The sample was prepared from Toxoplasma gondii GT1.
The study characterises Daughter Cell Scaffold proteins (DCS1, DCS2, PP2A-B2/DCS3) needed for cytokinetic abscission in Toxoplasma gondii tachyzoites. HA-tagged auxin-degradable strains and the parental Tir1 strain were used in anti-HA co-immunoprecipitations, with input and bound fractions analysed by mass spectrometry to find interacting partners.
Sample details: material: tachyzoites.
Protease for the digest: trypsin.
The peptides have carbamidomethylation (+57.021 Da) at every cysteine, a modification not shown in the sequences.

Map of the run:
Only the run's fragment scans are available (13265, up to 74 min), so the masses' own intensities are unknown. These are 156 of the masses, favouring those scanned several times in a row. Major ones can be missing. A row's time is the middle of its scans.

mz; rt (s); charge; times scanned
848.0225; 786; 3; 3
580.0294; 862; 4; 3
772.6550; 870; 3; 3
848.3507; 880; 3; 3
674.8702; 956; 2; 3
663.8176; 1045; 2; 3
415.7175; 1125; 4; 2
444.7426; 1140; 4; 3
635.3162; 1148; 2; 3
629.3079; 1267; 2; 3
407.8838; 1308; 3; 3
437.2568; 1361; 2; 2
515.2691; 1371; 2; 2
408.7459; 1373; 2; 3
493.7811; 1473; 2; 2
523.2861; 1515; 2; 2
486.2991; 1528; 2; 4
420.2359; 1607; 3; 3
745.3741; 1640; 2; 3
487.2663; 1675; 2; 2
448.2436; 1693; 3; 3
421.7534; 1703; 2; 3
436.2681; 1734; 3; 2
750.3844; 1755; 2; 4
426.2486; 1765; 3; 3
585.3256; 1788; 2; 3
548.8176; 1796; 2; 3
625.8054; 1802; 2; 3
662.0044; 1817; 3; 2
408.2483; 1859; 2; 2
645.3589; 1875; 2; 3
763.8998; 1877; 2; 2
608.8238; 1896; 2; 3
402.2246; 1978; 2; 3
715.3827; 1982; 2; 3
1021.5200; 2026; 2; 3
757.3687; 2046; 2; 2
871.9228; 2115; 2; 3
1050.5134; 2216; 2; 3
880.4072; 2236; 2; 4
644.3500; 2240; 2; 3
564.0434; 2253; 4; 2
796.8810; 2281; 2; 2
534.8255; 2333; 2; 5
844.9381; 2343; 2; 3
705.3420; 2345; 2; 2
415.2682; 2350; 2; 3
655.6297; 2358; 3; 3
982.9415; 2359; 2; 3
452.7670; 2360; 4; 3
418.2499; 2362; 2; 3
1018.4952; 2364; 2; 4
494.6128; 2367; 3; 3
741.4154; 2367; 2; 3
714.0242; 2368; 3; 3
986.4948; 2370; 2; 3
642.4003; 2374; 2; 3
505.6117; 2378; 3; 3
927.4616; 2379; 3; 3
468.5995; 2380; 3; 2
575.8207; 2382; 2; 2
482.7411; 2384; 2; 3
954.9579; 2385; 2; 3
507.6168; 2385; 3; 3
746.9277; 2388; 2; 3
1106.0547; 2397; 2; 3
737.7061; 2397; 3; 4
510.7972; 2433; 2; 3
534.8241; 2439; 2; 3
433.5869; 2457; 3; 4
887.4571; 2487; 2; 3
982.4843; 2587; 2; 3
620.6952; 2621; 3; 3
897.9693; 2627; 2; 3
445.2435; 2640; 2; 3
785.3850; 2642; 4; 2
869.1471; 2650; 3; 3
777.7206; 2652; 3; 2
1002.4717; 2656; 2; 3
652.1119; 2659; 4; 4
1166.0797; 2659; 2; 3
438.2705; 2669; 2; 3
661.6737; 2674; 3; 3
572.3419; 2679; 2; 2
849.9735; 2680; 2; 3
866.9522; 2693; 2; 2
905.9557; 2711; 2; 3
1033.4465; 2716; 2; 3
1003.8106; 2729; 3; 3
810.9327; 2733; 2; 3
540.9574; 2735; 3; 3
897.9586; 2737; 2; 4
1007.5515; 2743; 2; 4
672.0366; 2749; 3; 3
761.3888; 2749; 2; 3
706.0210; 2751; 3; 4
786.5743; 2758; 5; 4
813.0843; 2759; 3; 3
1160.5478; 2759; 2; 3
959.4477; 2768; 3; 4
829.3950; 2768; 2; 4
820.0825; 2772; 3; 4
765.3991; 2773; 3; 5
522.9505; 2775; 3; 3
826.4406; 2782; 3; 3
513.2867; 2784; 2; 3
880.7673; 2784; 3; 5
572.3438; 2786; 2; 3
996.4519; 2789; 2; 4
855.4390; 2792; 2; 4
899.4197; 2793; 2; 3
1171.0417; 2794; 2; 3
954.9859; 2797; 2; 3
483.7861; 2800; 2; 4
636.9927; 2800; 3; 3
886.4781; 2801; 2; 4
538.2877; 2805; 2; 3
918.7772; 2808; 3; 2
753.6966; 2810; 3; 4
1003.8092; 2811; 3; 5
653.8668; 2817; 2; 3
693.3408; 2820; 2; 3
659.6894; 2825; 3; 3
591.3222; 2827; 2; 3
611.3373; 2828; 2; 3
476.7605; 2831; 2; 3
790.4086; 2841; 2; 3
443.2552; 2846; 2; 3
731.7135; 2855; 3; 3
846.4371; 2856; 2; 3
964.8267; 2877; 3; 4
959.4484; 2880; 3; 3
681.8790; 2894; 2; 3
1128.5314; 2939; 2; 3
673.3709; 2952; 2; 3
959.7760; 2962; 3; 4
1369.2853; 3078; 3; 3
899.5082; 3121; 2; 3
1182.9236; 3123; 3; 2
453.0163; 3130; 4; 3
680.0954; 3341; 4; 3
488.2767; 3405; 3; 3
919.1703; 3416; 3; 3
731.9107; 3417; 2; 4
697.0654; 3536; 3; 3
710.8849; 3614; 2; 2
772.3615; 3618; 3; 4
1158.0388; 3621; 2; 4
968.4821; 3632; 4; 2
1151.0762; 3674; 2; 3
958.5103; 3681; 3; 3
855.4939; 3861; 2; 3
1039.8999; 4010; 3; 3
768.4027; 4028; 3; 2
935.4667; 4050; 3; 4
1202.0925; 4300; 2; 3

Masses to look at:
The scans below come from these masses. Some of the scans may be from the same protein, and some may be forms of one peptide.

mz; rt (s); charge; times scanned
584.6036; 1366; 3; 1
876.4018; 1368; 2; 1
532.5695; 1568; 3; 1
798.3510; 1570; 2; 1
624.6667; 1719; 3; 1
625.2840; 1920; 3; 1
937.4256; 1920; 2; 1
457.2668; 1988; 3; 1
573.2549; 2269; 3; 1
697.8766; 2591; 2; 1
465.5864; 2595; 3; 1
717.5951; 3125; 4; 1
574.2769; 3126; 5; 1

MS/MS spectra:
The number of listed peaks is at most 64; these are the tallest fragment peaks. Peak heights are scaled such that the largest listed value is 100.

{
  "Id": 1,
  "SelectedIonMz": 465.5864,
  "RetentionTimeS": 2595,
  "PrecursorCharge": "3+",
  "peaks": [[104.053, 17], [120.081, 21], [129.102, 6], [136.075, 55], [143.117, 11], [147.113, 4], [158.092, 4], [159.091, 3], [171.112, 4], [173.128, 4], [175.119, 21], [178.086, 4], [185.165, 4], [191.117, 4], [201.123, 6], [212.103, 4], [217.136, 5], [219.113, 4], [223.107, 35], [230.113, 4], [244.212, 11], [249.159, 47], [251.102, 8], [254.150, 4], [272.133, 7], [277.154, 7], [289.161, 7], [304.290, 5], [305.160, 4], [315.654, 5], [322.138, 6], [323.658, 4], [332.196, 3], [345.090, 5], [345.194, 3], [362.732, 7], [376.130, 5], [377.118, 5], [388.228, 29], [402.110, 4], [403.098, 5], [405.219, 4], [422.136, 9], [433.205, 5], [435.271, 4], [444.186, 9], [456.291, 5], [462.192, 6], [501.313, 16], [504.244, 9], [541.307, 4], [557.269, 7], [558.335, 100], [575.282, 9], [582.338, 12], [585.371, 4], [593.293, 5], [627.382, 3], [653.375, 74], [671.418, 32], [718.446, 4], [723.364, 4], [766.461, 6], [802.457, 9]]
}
Annotation:
- y1 +R, 175.119
- y2 +N, 289.161
- y3 +V, 388.228
- y4 +L, 501.313
- y5 +G, 558.335
- y6 +I, 671.418
- y7 +M, 802.457
- b2 +SY, 251.102
- b3 +A, 322.138
- b6 +ASL, 593.293
- y1-NH3, 158.092
- y2-NH3, 272.133
- y5-NH3, 541.307
- b5-H2O, 462.192
- b6-H2O, 575.282
- a2, 223.107
- int IG-CO, 143.117
- int IG, 171.112
- int SL-CO, 173.128
- int SL, 201.123
- int AAS-H2O, 212.103
- int AAS, 230.113
- imm. M, 104.053
- imm. Y, 136.075
Best match: SYAASLMIGLVNR
Reliability: 99%
Source protein: Phosphorylase family protein (TGGT1_310640, A0A125YRW3)

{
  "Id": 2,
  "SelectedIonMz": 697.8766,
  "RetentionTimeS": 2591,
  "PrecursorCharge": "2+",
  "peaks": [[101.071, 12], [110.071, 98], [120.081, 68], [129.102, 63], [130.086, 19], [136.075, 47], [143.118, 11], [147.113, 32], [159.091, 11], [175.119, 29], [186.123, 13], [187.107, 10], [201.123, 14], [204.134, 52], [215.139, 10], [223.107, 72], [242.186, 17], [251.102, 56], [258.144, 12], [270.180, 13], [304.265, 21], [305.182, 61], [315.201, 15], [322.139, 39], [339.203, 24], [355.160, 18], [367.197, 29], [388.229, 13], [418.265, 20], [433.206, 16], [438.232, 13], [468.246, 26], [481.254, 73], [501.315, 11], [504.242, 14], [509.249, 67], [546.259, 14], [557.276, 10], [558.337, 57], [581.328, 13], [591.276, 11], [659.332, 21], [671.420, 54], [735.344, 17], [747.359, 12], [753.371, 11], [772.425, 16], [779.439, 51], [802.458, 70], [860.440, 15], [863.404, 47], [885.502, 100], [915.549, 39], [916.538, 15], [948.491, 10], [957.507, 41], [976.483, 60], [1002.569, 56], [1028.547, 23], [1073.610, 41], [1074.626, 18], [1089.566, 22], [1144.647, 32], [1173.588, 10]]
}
Same neutral mass as scan 1, in a different charge state and at about the same time. The peaks in common include that scan's b2, b3, y1, y3, y4, y5, y6 and y7.
Annotation:
- y1 +R, 175.119
- y3 +VN, 388.229
- y4 +L, 501.315
- y5 +G, 558.337
- y6 +I, 671.420
- y7 +M, 802.458
- y8 +L, 915.549
- y9 +S, 1002.569
- y10 +A, 1073.610
- y11 +A, 1144.647
- b2 +SY, 251.102
- b3 +A, 322.139
- a2, 223.107
- int GLV, 270.180
- imm. Y, 136.075
Best match: SYAASLMIGLVNR
Reliability: 99%
Source protein: Phosphorylase family protein (TGGT1_310640, A0A125YRW3)

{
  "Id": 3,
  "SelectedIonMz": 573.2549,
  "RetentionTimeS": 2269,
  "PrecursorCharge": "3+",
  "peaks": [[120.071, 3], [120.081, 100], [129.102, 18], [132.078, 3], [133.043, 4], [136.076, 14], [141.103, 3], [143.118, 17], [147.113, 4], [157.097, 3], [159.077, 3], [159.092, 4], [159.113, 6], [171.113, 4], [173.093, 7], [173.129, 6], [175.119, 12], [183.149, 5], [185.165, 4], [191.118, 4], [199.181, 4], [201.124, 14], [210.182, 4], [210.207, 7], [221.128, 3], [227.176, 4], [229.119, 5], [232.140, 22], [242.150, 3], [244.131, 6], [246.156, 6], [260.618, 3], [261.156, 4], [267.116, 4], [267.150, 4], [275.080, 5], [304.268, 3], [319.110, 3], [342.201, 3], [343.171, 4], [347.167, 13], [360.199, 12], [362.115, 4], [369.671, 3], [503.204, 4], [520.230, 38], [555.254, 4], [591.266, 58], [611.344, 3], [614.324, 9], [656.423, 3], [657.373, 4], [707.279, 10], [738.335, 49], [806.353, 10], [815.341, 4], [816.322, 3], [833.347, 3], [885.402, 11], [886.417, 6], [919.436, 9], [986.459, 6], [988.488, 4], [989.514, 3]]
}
Annotation:
- y1 +R, 175.119
- y2 +G, 232.140
- y3 +Q, 360.199
- y4 +C, 520.230
- y4 2+, 260.618
- y5 +A, 591.266
- y6 +F, 738.335
- y6 2+, 369.671
- y7 +F, 885.402
- y8 +T, 986.459
- b2 +GL, 171.113
- b8, 833.347
- y3-NH3, 343.171
- y4-NH3, 503.204
- b8-H2O, 815.341
- b8-NH3, 816.322
- a2, 143.118
- int SA, 159.077
- int NC, 275.080
- int CSA, 319.110
- int NCS, 362.115
- imm. F, 120.081
- imm. C(cam), 133.043
Best match: GLNCSAETFFACQGR
Reliability: 99%
Source protein: Phosphorylase family protein (TGGT1_310640, A0A125YRW3)

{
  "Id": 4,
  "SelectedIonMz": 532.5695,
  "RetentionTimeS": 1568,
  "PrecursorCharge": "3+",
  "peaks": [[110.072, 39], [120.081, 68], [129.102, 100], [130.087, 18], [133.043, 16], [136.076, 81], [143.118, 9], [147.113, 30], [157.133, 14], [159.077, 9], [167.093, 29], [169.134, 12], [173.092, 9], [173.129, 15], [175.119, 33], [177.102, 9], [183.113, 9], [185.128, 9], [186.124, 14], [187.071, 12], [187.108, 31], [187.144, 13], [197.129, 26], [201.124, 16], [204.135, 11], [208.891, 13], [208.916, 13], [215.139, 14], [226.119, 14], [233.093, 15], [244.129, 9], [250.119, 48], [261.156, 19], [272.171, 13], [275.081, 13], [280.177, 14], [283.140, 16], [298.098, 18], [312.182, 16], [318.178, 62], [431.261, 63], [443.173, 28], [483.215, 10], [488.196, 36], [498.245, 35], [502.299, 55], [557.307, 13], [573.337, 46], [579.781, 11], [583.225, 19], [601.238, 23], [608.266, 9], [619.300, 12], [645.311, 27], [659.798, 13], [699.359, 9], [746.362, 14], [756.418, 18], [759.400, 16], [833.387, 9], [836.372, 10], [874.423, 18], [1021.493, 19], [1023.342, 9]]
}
Annotation:
- y1 +K, 147.113
- y2 +N, 261.156
- y3 +G, 318.178
- y4 +L, 431.261
- y5 +A, 502.299
- y6 +A, 573.337
- y8 +GE, 759.400
- y9 +D, 874.423
- y10 +F, 1021.493
- y11 2+ +H, 579.781
- y12 2+ +C, 659.798
- b10 2+, 583.225
- y1-H2O, 129.102
- y1-NH3, 130.087
- y2-NH3, 244.129
- a2, 250.119
- int AL-CO, 157.133
- int GE-CO, 159.077
- int AL, 185.128
- int GE, 187.071
- int CH, 298.098
- imm. H, 110.072
- imm. F, 120.081
- imm. C(cam), 133.043
- imm. Y, 136.076
Best match: NYCHFDGEAALGNK
Reliability: 99%
Source protein: Phosphorylase family protein (TGGT1_310640, A0A125YRW3)

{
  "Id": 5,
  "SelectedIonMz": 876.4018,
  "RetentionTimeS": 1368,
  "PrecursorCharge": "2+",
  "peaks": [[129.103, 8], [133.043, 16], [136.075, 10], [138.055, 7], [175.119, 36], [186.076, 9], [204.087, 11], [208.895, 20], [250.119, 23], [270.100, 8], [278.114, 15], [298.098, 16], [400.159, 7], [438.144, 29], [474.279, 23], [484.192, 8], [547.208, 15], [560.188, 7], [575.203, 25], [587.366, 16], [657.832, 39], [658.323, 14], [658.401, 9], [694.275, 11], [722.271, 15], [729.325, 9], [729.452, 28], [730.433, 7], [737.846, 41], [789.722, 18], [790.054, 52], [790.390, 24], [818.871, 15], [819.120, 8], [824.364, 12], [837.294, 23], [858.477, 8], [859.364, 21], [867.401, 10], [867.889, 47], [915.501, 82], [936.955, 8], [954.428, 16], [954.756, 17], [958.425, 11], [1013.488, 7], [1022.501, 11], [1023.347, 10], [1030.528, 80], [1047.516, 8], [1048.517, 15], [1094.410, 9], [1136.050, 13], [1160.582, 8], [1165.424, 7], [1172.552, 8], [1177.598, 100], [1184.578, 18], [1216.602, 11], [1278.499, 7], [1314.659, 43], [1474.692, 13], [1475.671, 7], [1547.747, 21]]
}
Compared with scan 4, this peptide measures about 156.10 Da heavier. Moved by the same mass: scan 4's y3 to 474.279 (y4 here), y4 to 587.366 (y5 here), y5 to 658.401 (y6 here), y8 to 915.501 (y9 here), y9 to 1030.528 (y10 here).
Annotation:
- y1 +R, 175.119
- y4 +GNK, 474.279
- y5 +L, 587.366
- y6 +A, 658.401
- y8 +EA, 858.477
- y9 +G, 915.501
- y10 +D, 1030.528
- y11 +F, 1177.598
- y12 +H, 1314.659
- y12 2+, 657.832
- y13 +C, 1474.692
- y13 2+, 737.846
- b2 +NY, 278.114
- b3 +C, 438.144
- b4 +H, 575.203
- b5 +F, 722.271
- b6 +D, 837.294
- b9 +GEA, 1094.410
- y11-NH3, 1160.582
- a2, 250.119
- a4, 547.208
- a5, 694.275
- parent-H2O 2+, 867.401
- parent-NH3 2+, 867.889
- int CH-CO, 270.100
- int CH, 298.098
- int HFD, 400.159
- imm. C(cam), 133.043
- imm. Y, 136.075
Best match: NYCHFDGEAALGNKR
Reliability: 99%
Source protein: Phosphorylase family protein (TGGT1_310640, A0A125YRW3)

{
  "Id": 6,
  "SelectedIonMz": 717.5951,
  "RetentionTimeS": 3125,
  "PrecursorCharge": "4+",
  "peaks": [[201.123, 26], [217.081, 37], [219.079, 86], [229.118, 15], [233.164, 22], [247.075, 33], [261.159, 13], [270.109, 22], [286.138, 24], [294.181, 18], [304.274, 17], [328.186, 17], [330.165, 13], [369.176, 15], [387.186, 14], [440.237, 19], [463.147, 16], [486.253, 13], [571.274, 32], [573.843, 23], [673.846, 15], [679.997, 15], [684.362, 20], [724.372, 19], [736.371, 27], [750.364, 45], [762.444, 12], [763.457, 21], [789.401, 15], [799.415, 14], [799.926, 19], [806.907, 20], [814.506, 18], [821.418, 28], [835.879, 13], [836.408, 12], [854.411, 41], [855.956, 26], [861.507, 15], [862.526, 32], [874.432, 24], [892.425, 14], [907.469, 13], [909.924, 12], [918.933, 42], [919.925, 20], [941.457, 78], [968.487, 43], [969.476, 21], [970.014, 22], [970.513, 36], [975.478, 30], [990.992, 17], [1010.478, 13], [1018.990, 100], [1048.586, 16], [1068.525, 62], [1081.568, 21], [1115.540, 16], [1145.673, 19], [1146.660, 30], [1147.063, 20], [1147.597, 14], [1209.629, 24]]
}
Annotation:
- y3 +HQR, 440.237
- y4 +M, 571.274
- y4 2+, 286.138
- y5 +L, 684.362
- y6 +H, 821.418
- y7 +F, 968.487
- y8 +I, 1081.568
- y9 +Q, 1209.629
- y10 2+ +H, 673.846
- y11 2+ +T, 724.372
- y13 2+ +ME, 854.411
- y14 2+ +E, 918.933
- y15 2+ +L, 975.478
- y16 2+ +S, 1018.990
- y17 2+ +V, 1068.525
- y22 3+, 874.432
- b2 +DM, 247.075
- b4 +TD, 463.147
- y14-H2O 2+, 909.924
- y16-NH3 2+, 1010.478
- a2, 219.079
- int SL, 201.123
- int TD, 217.081
- int DL, 229.118
- int IF-CO, 233.164
- int IF, 261.159
- int TDL, 330.165
- int TDLG, 387.186
Best match: DMTDLGVVSLEMETHQIFHLMHQR
Reliability: 99%
Source protein: Phosphorylase family protein (TGGT1_310640, A0A125YRW3)

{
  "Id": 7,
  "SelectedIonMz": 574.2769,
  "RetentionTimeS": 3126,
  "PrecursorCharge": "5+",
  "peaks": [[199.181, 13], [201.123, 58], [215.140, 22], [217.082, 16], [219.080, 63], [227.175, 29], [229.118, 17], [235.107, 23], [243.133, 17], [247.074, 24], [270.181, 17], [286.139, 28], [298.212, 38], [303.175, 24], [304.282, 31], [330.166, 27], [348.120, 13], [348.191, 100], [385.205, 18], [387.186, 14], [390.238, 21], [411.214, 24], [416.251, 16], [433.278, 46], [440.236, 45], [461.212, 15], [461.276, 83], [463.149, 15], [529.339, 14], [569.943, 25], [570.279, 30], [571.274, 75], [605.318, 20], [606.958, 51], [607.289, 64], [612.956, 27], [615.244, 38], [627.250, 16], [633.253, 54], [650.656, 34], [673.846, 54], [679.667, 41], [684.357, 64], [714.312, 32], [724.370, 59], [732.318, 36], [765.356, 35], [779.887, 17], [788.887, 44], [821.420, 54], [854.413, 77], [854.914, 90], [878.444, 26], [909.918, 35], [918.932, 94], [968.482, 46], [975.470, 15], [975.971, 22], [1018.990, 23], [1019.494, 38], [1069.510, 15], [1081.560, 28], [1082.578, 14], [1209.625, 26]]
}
Same neutral mass as scan 6, in a different charge state and at about the same time. Recurring here: that scan's y8, y9, y10 2+, y11 2+, y13 2+, y14 2+, y15 2+ and y16 2+.
Annotation:
- y2 +QR, 303.175
- y3 +H, 440.236
- y4 +M, 571.274
- y4 2+, 286.139
- y5 +L, 684.357
- y6 +H, 821.420
- y6 2+, 411.214
- y7 +F, 968.482
- y8 +I, 1081.560
- y9 +Q, 1209.625
- y9 2+, 605.318
- y10 2+ +H, 673.846
- y11 2+ +T, 724.370
- y12 2+ +E, 788.887
- y13 2+ +M, 854.413
- y13 3+, 569.943
- y14 2+ +E, 918.932
- y14 3+, 612.956
- y15 2+ +L, 975.470
- y15 3+, 650.656
- y16 2+ +S, 1018.990
- y16 3+, 679.667
- b2 +DM, 247.074
- b3 +T, 348.120
- b4 +D, 463.149
- b6 +LG, 633.253
- b7 +V, 732.318
- y12-H2O 2+, 779.887
- y14-H2O 2+, 909.918
- b6-H2O, 615.244
- b7-H2O, 714.312
- a2, 219.080
- int SL, 201.123
- int LE-CO, 215.140
- int TD, 217.082
- int DL, 229.118
- int LE, 243.133
- int LGV, 270.181
- int TDL, 330.166
- int DLGV, 385.205
- int TDLG, 387.186
- y13 3+ M+1, 570.279
- y13 2+ M+1, 854.914
- y15 2+ M+1, 975.971
- y16 2+ M+1, 1019.494
Best match: DMTDLGVVSLEMETHQIFHLMHQR
Reliability: 99%
Source protein: Phosphorylase family protein (TGGT1_310640, A0A125YRW3)

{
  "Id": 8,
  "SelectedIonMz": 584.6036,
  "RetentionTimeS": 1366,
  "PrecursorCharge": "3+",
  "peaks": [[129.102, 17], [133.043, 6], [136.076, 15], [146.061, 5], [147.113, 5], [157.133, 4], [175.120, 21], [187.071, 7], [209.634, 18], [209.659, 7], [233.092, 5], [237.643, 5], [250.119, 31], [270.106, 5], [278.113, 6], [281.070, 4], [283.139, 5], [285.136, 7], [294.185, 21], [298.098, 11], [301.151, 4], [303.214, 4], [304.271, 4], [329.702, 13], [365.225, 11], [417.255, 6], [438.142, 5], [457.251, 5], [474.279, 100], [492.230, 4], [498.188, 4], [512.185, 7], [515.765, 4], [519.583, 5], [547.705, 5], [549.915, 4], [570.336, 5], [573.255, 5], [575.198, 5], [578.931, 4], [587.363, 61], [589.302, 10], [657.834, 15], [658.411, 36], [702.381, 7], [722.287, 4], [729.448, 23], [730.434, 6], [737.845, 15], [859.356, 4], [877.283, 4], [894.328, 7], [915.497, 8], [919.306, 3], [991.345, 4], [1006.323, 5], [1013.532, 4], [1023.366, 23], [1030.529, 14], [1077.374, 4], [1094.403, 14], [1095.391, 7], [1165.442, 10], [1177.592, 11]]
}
Same neutral mass as scan 5, at another charge and at about the same time. Shared peaks include that scan's y4, y5, y6, y9, y10, y11, y12 2+ and y13 2+.
Annotation:
- y1 +R, 175.120
- y2 +K, 303.214
- y3 +N, 417.255
- y4 +G, 474.279
- y4 2+, 237.643
- y5 +L, 587.363
- y5 2+, 294.185
- y6 +A, 658.411
- y6 2+, 329.702
- y7 +A, 729.448
- y7 2+, 365.225
- y9 +GE, 915.497
- y10 +D, 1030.529
- y10 2+, 515.765
- y11 +F, 1177.592
- y11 2+, 589.302
- y12 2+ +H, 657.834
- y13 2+ +C, 737.845
- b2 +NY, 278.113
- b3 +C, 438.142
- b4 +H, 575.198
- b7 +FDG, 894.328
- b8 +E, 1023.366
- b8 2+, 512.185
- b9 +A, 1094.403
- b9 2+, 547.705
- b10 +A, 1165.442
- y4-NH3, 457.251
- y5-NH3, 570.336
- b7-NH3, 877.283
- b8-NH3, 1006.323
- b9-NH3, 1077.374
- a2, 250.119
- parent-NH3 3+, 578.931
- int GE, 187.071
- int HF, 285.136
- int CH, 298.098
- imm. C(cam), 133.043
- imm. Y, 136.076
Best match: NYCHFDGEAALGNKR
Reliability: 99%
Source protein: Phosphorylase family protein (TGGT1_310640, A0A125YRW3)

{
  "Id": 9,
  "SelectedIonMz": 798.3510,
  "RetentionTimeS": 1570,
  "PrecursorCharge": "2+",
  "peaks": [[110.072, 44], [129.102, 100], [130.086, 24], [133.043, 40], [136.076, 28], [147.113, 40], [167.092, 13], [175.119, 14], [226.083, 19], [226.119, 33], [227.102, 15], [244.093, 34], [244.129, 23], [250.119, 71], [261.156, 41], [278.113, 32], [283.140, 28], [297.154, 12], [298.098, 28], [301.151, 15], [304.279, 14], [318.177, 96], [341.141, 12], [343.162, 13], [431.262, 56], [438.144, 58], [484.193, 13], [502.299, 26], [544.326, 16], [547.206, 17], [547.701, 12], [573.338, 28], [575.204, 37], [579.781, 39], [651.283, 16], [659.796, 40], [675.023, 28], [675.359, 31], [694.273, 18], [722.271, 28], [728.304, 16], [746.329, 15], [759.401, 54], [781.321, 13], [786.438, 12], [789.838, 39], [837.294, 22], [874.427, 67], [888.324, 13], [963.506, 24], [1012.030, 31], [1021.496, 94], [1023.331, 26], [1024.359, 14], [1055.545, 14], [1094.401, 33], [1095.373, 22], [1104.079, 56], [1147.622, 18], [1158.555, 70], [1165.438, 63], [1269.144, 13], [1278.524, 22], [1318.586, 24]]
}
Same neutral mass as scan 4, in a different charge state and at about the same time. Shared peaks include scan 4's y4, y5, y6, y8, y9, y10, y11 2+ and y12 2+.
Annotation:
- y1 +K, 147.113
- y2 +N, 261.156
- y3 +G, 318.177
- y4 +L, 431.262
- y5 +A, 502.299
- y6 +A, 573.338
- y8 +GE, 759.401
- y9 +D, 874.427
- y10 +F, 1021.496
- y11 +H, 1158.555
- y11 2+, 579.781
- y12 +C, 1318.586
- y12 2+, 659.796
- b2 +NY, 278.113
- b3 +C, 438.144
- b4 +H, 575.204
- b5 +F, 722.271
- b6 +D, 837.294
- b9 +GEA, 1094.401
- b9 2+, 547.701
- b10 +A, 1165.438
- b11 +L, 1278.524
- y1-H2O, 129.102
- y1-NH3, 130.086
- y2-NH3, 244.129
- y3-NH3, 301.151
- y12-NH3 2+, 651.283
- a2, 250.119
- a4, 547.206
- a5, 694.273
- parent-NH3 2+, 789.838
- int CH, 298.098
- imm. H, 110.072
- imm. C(cam), 133.043
- imm. Y, 136.076
Best match: NYCHFDGEAALGNK
Reliability: 99%
Source protein: Phosphorylase family protein (TGGT1_310640, A0A125YRW3)

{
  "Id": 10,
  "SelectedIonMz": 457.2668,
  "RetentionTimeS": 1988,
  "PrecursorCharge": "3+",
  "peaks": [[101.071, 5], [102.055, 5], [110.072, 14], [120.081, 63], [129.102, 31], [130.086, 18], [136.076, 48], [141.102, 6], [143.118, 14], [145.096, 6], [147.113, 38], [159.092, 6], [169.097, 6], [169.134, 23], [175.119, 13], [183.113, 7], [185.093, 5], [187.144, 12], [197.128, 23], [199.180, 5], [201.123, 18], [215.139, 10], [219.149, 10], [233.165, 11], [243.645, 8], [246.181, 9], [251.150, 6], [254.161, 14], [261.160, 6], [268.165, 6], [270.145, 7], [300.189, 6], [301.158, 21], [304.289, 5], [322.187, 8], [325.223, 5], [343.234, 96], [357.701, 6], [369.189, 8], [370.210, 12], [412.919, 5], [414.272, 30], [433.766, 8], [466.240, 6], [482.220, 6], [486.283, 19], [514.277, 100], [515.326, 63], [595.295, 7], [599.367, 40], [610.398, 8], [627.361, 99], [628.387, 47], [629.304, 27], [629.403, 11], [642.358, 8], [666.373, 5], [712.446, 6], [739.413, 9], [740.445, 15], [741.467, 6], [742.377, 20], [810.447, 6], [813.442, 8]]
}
Annotation:
- y1 +K, 147.113
- y2 +V, 246.181
- y3 +P, 343.234
- y4 +A, 414.272
- b3 +DPR, 369.189
- b4 +P, 466.240
- b5 +Y, 629.304
- b9 2+, 514.277
- y1-H2O, 129.102
- y1-NH3, 130.086
- y3-H2O, 325.223
- y6-H2O, 610.398
- a2, 185.093
- int AP-CO, 141.102
- int AP, 169.097
- int PV-CO, 169.134
- int LT-CO, 187.144
- int PV, 197.128
- int LT, 215.139
- int PR, 254.161
- int APV, 268.165
- int TAP, 270.145
- int PRPYL, 627.361
- int PRPYLL, 740.445
- imm. Y, 136.076
Best match: DPRPYLLTAPVK
Reliability: 99%
Source protein: Phosphorylase family protein (TGGT1_310640, A0A125YRW3)

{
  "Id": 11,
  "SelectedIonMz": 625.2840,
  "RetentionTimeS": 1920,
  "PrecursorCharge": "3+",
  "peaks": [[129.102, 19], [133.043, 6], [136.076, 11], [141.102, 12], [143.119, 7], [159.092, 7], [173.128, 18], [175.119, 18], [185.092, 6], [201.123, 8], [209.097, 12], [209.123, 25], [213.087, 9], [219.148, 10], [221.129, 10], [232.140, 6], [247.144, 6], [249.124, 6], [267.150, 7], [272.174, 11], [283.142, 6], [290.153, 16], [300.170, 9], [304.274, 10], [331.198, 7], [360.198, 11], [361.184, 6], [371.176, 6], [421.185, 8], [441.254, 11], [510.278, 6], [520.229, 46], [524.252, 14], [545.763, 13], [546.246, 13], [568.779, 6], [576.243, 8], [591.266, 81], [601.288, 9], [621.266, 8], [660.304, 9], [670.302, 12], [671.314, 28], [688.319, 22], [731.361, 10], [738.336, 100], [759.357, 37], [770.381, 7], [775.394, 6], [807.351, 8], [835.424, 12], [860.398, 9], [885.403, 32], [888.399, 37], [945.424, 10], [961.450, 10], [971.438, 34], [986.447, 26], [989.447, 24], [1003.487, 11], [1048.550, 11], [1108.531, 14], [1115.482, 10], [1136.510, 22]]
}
Relative to scan 3, this peptide measures about 156.09 Da heavier. Shared peaks include that scan's y1, y2, y3, y4, y5, y6, y7 and y8. Shifted by that mass: scan 3's b8 to 989.447 (b9 here).
Annotation:
- y1 +R, 175.119
- y2 +G, 232.140
- y3 +Q, 360.198
- y4 +C, 520.229
- y5 +A, 591.266
- y6 +F, 738.336
- y7 +F, 885.403
- y8 +T, 986.447
- y9 +E, 1115.482
- b4, 441.254
- b4 2+, 221.129
- b5 +C, 601.288
- b6 +S, 688.319
- b7 +A, 759.357
- b8 +E, 888.399
- b9 +T, 989.447
- b10 +F, 1136.510
- b6-H2O, 670.302
- b7-H2O 2+, 371.176
- b9-H2O, 971.438
- a7, 731.361
- a8, 860.398
- a9, 961.450
- int TF, 249.124
- imm. C(cam), 133.043
Best match: RGLNCSAETFFACQGR
Reliability: 99%
Source protein: Phosphorylase family protein (TGGT1_310640, A0A125YRW3)

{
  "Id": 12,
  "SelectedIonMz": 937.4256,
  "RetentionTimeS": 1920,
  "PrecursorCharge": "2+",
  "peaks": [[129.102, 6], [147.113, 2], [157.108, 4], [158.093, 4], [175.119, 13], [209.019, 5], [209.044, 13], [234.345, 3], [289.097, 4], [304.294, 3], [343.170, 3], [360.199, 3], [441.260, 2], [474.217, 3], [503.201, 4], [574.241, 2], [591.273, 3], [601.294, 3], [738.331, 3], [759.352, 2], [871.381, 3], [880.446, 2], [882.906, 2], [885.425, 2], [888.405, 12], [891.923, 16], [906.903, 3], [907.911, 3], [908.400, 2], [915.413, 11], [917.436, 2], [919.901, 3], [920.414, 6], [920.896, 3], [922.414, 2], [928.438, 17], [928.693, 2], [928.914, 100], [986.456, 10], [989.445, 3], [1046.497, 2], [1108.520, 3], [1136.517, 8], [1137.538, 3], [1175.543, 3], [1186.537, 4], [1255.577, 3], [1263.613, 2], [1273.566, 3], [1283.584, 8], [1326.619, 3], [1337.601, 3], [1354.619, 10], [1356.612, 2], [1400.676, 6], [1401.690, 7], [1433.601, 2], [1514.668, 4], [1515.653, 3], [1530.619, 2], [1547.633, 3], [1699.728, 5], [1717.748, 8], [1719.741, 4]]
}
The same neutral mass as scan 11, in a different charge state and at about the same time. Recurring here: that scan's b8, b9, b10, y1, y3, y5, y6 and y8.
Annotation:
- y1 +R, 175.119
- y3 +QG, 360.199
- y5 +AC, 591.273
- y6 +F, 738.331
- y8 +TF, 986.456
- y10 +AE, 1186.537
- y11 +S, 1273.566
- y12 +C, 1433.601
- y13 +N, 1547.633
- y15 +GL, 1717.748
- b4, 441.260
- b5 +C, 601.294
- b7 +SA, 759.352
- b8 +E, 888.405
- b9 +T, 989.445
- b10 +F, 1136.517
- b11 +F, 1283.584
- b12 +A, 1354.619
- b13 +C, 1514.668
- b15 +QG, 1699.728
- y1-H2O, 157.108
- y1-NH3, 158.093
- y3-NH3, 343.170
- y4-NH3, 503.201
- y5-NH3, 574.241
- y11-H2O, 1255.577
- y13-NH3, 1530.619
- b8-NH3, 871.381
- b12-NH3, 1337.601
- a10, 1108.520
- parent-H2O 2+, 928.438
- parent-NH3 2+, 928.914
- int CQ, 289.097
Best match: RGLNCSAETFFACQGR
Reliability: 99%
Source protein: Phosphorylase family protein (TGGT1_310640, A0A125YRW3)

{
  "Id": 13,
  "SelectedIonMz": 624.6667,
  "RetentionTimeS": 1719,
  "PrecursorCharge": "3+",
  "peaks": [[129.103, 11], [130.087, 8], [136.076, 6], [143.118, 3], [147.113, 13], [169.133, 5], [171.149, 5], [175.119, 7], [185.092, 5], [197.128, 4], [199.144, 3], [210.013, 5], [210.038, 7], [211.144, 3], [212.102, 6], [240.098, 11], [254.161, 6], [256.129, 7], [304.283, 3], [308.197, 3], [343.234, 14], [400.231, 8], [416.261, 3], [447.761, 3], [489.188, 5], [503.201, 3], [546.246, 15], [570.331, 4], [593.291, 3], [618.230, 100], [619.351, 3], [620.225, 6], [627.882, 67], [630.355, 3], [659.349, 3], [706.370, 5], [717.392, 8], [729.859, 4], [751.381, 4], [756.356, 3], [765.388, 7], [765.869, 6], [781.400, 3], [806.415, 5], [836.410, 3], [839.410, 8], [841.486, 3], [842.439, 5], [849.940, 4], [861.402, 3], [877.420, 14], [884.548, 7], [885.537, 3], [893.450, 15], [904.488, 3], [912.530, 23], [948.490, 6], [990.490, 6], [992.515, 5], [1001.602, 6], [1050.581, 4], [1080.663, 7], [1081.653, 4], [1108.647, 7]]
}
Annotation:
- y1 +K, 147.113
- y3 +PV, 343.234
- y9, 1001.602
- y11 2+ +PR, 627.882
- b4, 503.201
- b5 +D, 618.230
- b12 2+, 729.859
- y1-H2O, 129.103
- y1-NH3, 130.087
- int PV-CO, 169.133
- int PV, 197.128
- int PR, 254.161
- int CGRD, 489.188
- imm. Y, 136.076
Best match: ECGRDPRPYLLTAPVK
Reliability: 90%
Source protein: Phosphorylase family protein (TGGT1_310640, A0A125YRW3)

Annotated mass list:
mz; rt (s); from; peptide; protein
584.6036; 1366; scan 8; NYCHFDGEAALGNKR; Phosphorylase family protein (A0A125YRW3)
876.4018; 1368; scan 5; NYCHFDGEAALGNKR; Phosphorylase family protein (A0A125YRW3)
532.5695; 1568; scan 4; NYCHFDGEAALGNK; Phosphorylase family protein (A0A125YRW3)
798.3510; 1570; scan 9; NYCHFDGEAALGNK; Phosphorylase family protein (A0A125YRW3)
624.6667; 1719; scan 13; ECGRDPRPYLLTAPVK; Phosphorylase family protein (A0A125YRW3)
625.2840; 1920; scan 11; RGLNCSAETFFACQGR; Phosphorylase family protein (A0A125YRW3)
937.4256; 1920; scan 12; RGLNCSAETFFACQGR; Phosphorylase family protein (A0A125YRW3)
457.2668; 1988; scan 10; DPRPYLLTAPVK; Phosphorylase family protein (A0A125YRW3)
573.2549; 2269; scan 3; GLNCSAETFFACQGR; Phosphorylase family protein (A0A125YRW3)
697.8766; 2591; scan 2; SYAASLMIGLVNR; Phosphorylase family protein (A0A125YRW3)
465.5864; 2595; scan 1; SYAASLMIGLVNR; Phosphorylase family protein (A0A125YRW3)
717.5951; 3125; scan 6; DMTDLGVVSLEMETHQIFHLMHQR; Phosphorylase family protein (A0A125YRW3)
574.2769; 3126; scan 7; DMTDLGVVSLEMETHQIFHLMHQR; Phosphorylase family protein (A0A125YRW3)

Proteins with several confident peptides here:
- Scans 1, 2, 3, 4, 5, 6, 7, 8, 9, 10, 11, 12 and 13: 8 peptides of Phosphorylase family protein (TGGT1_310640, A0A125YRW3). These scans cover residues 134-164, 186-201, 216-239 and 249-261 of its 303 residues.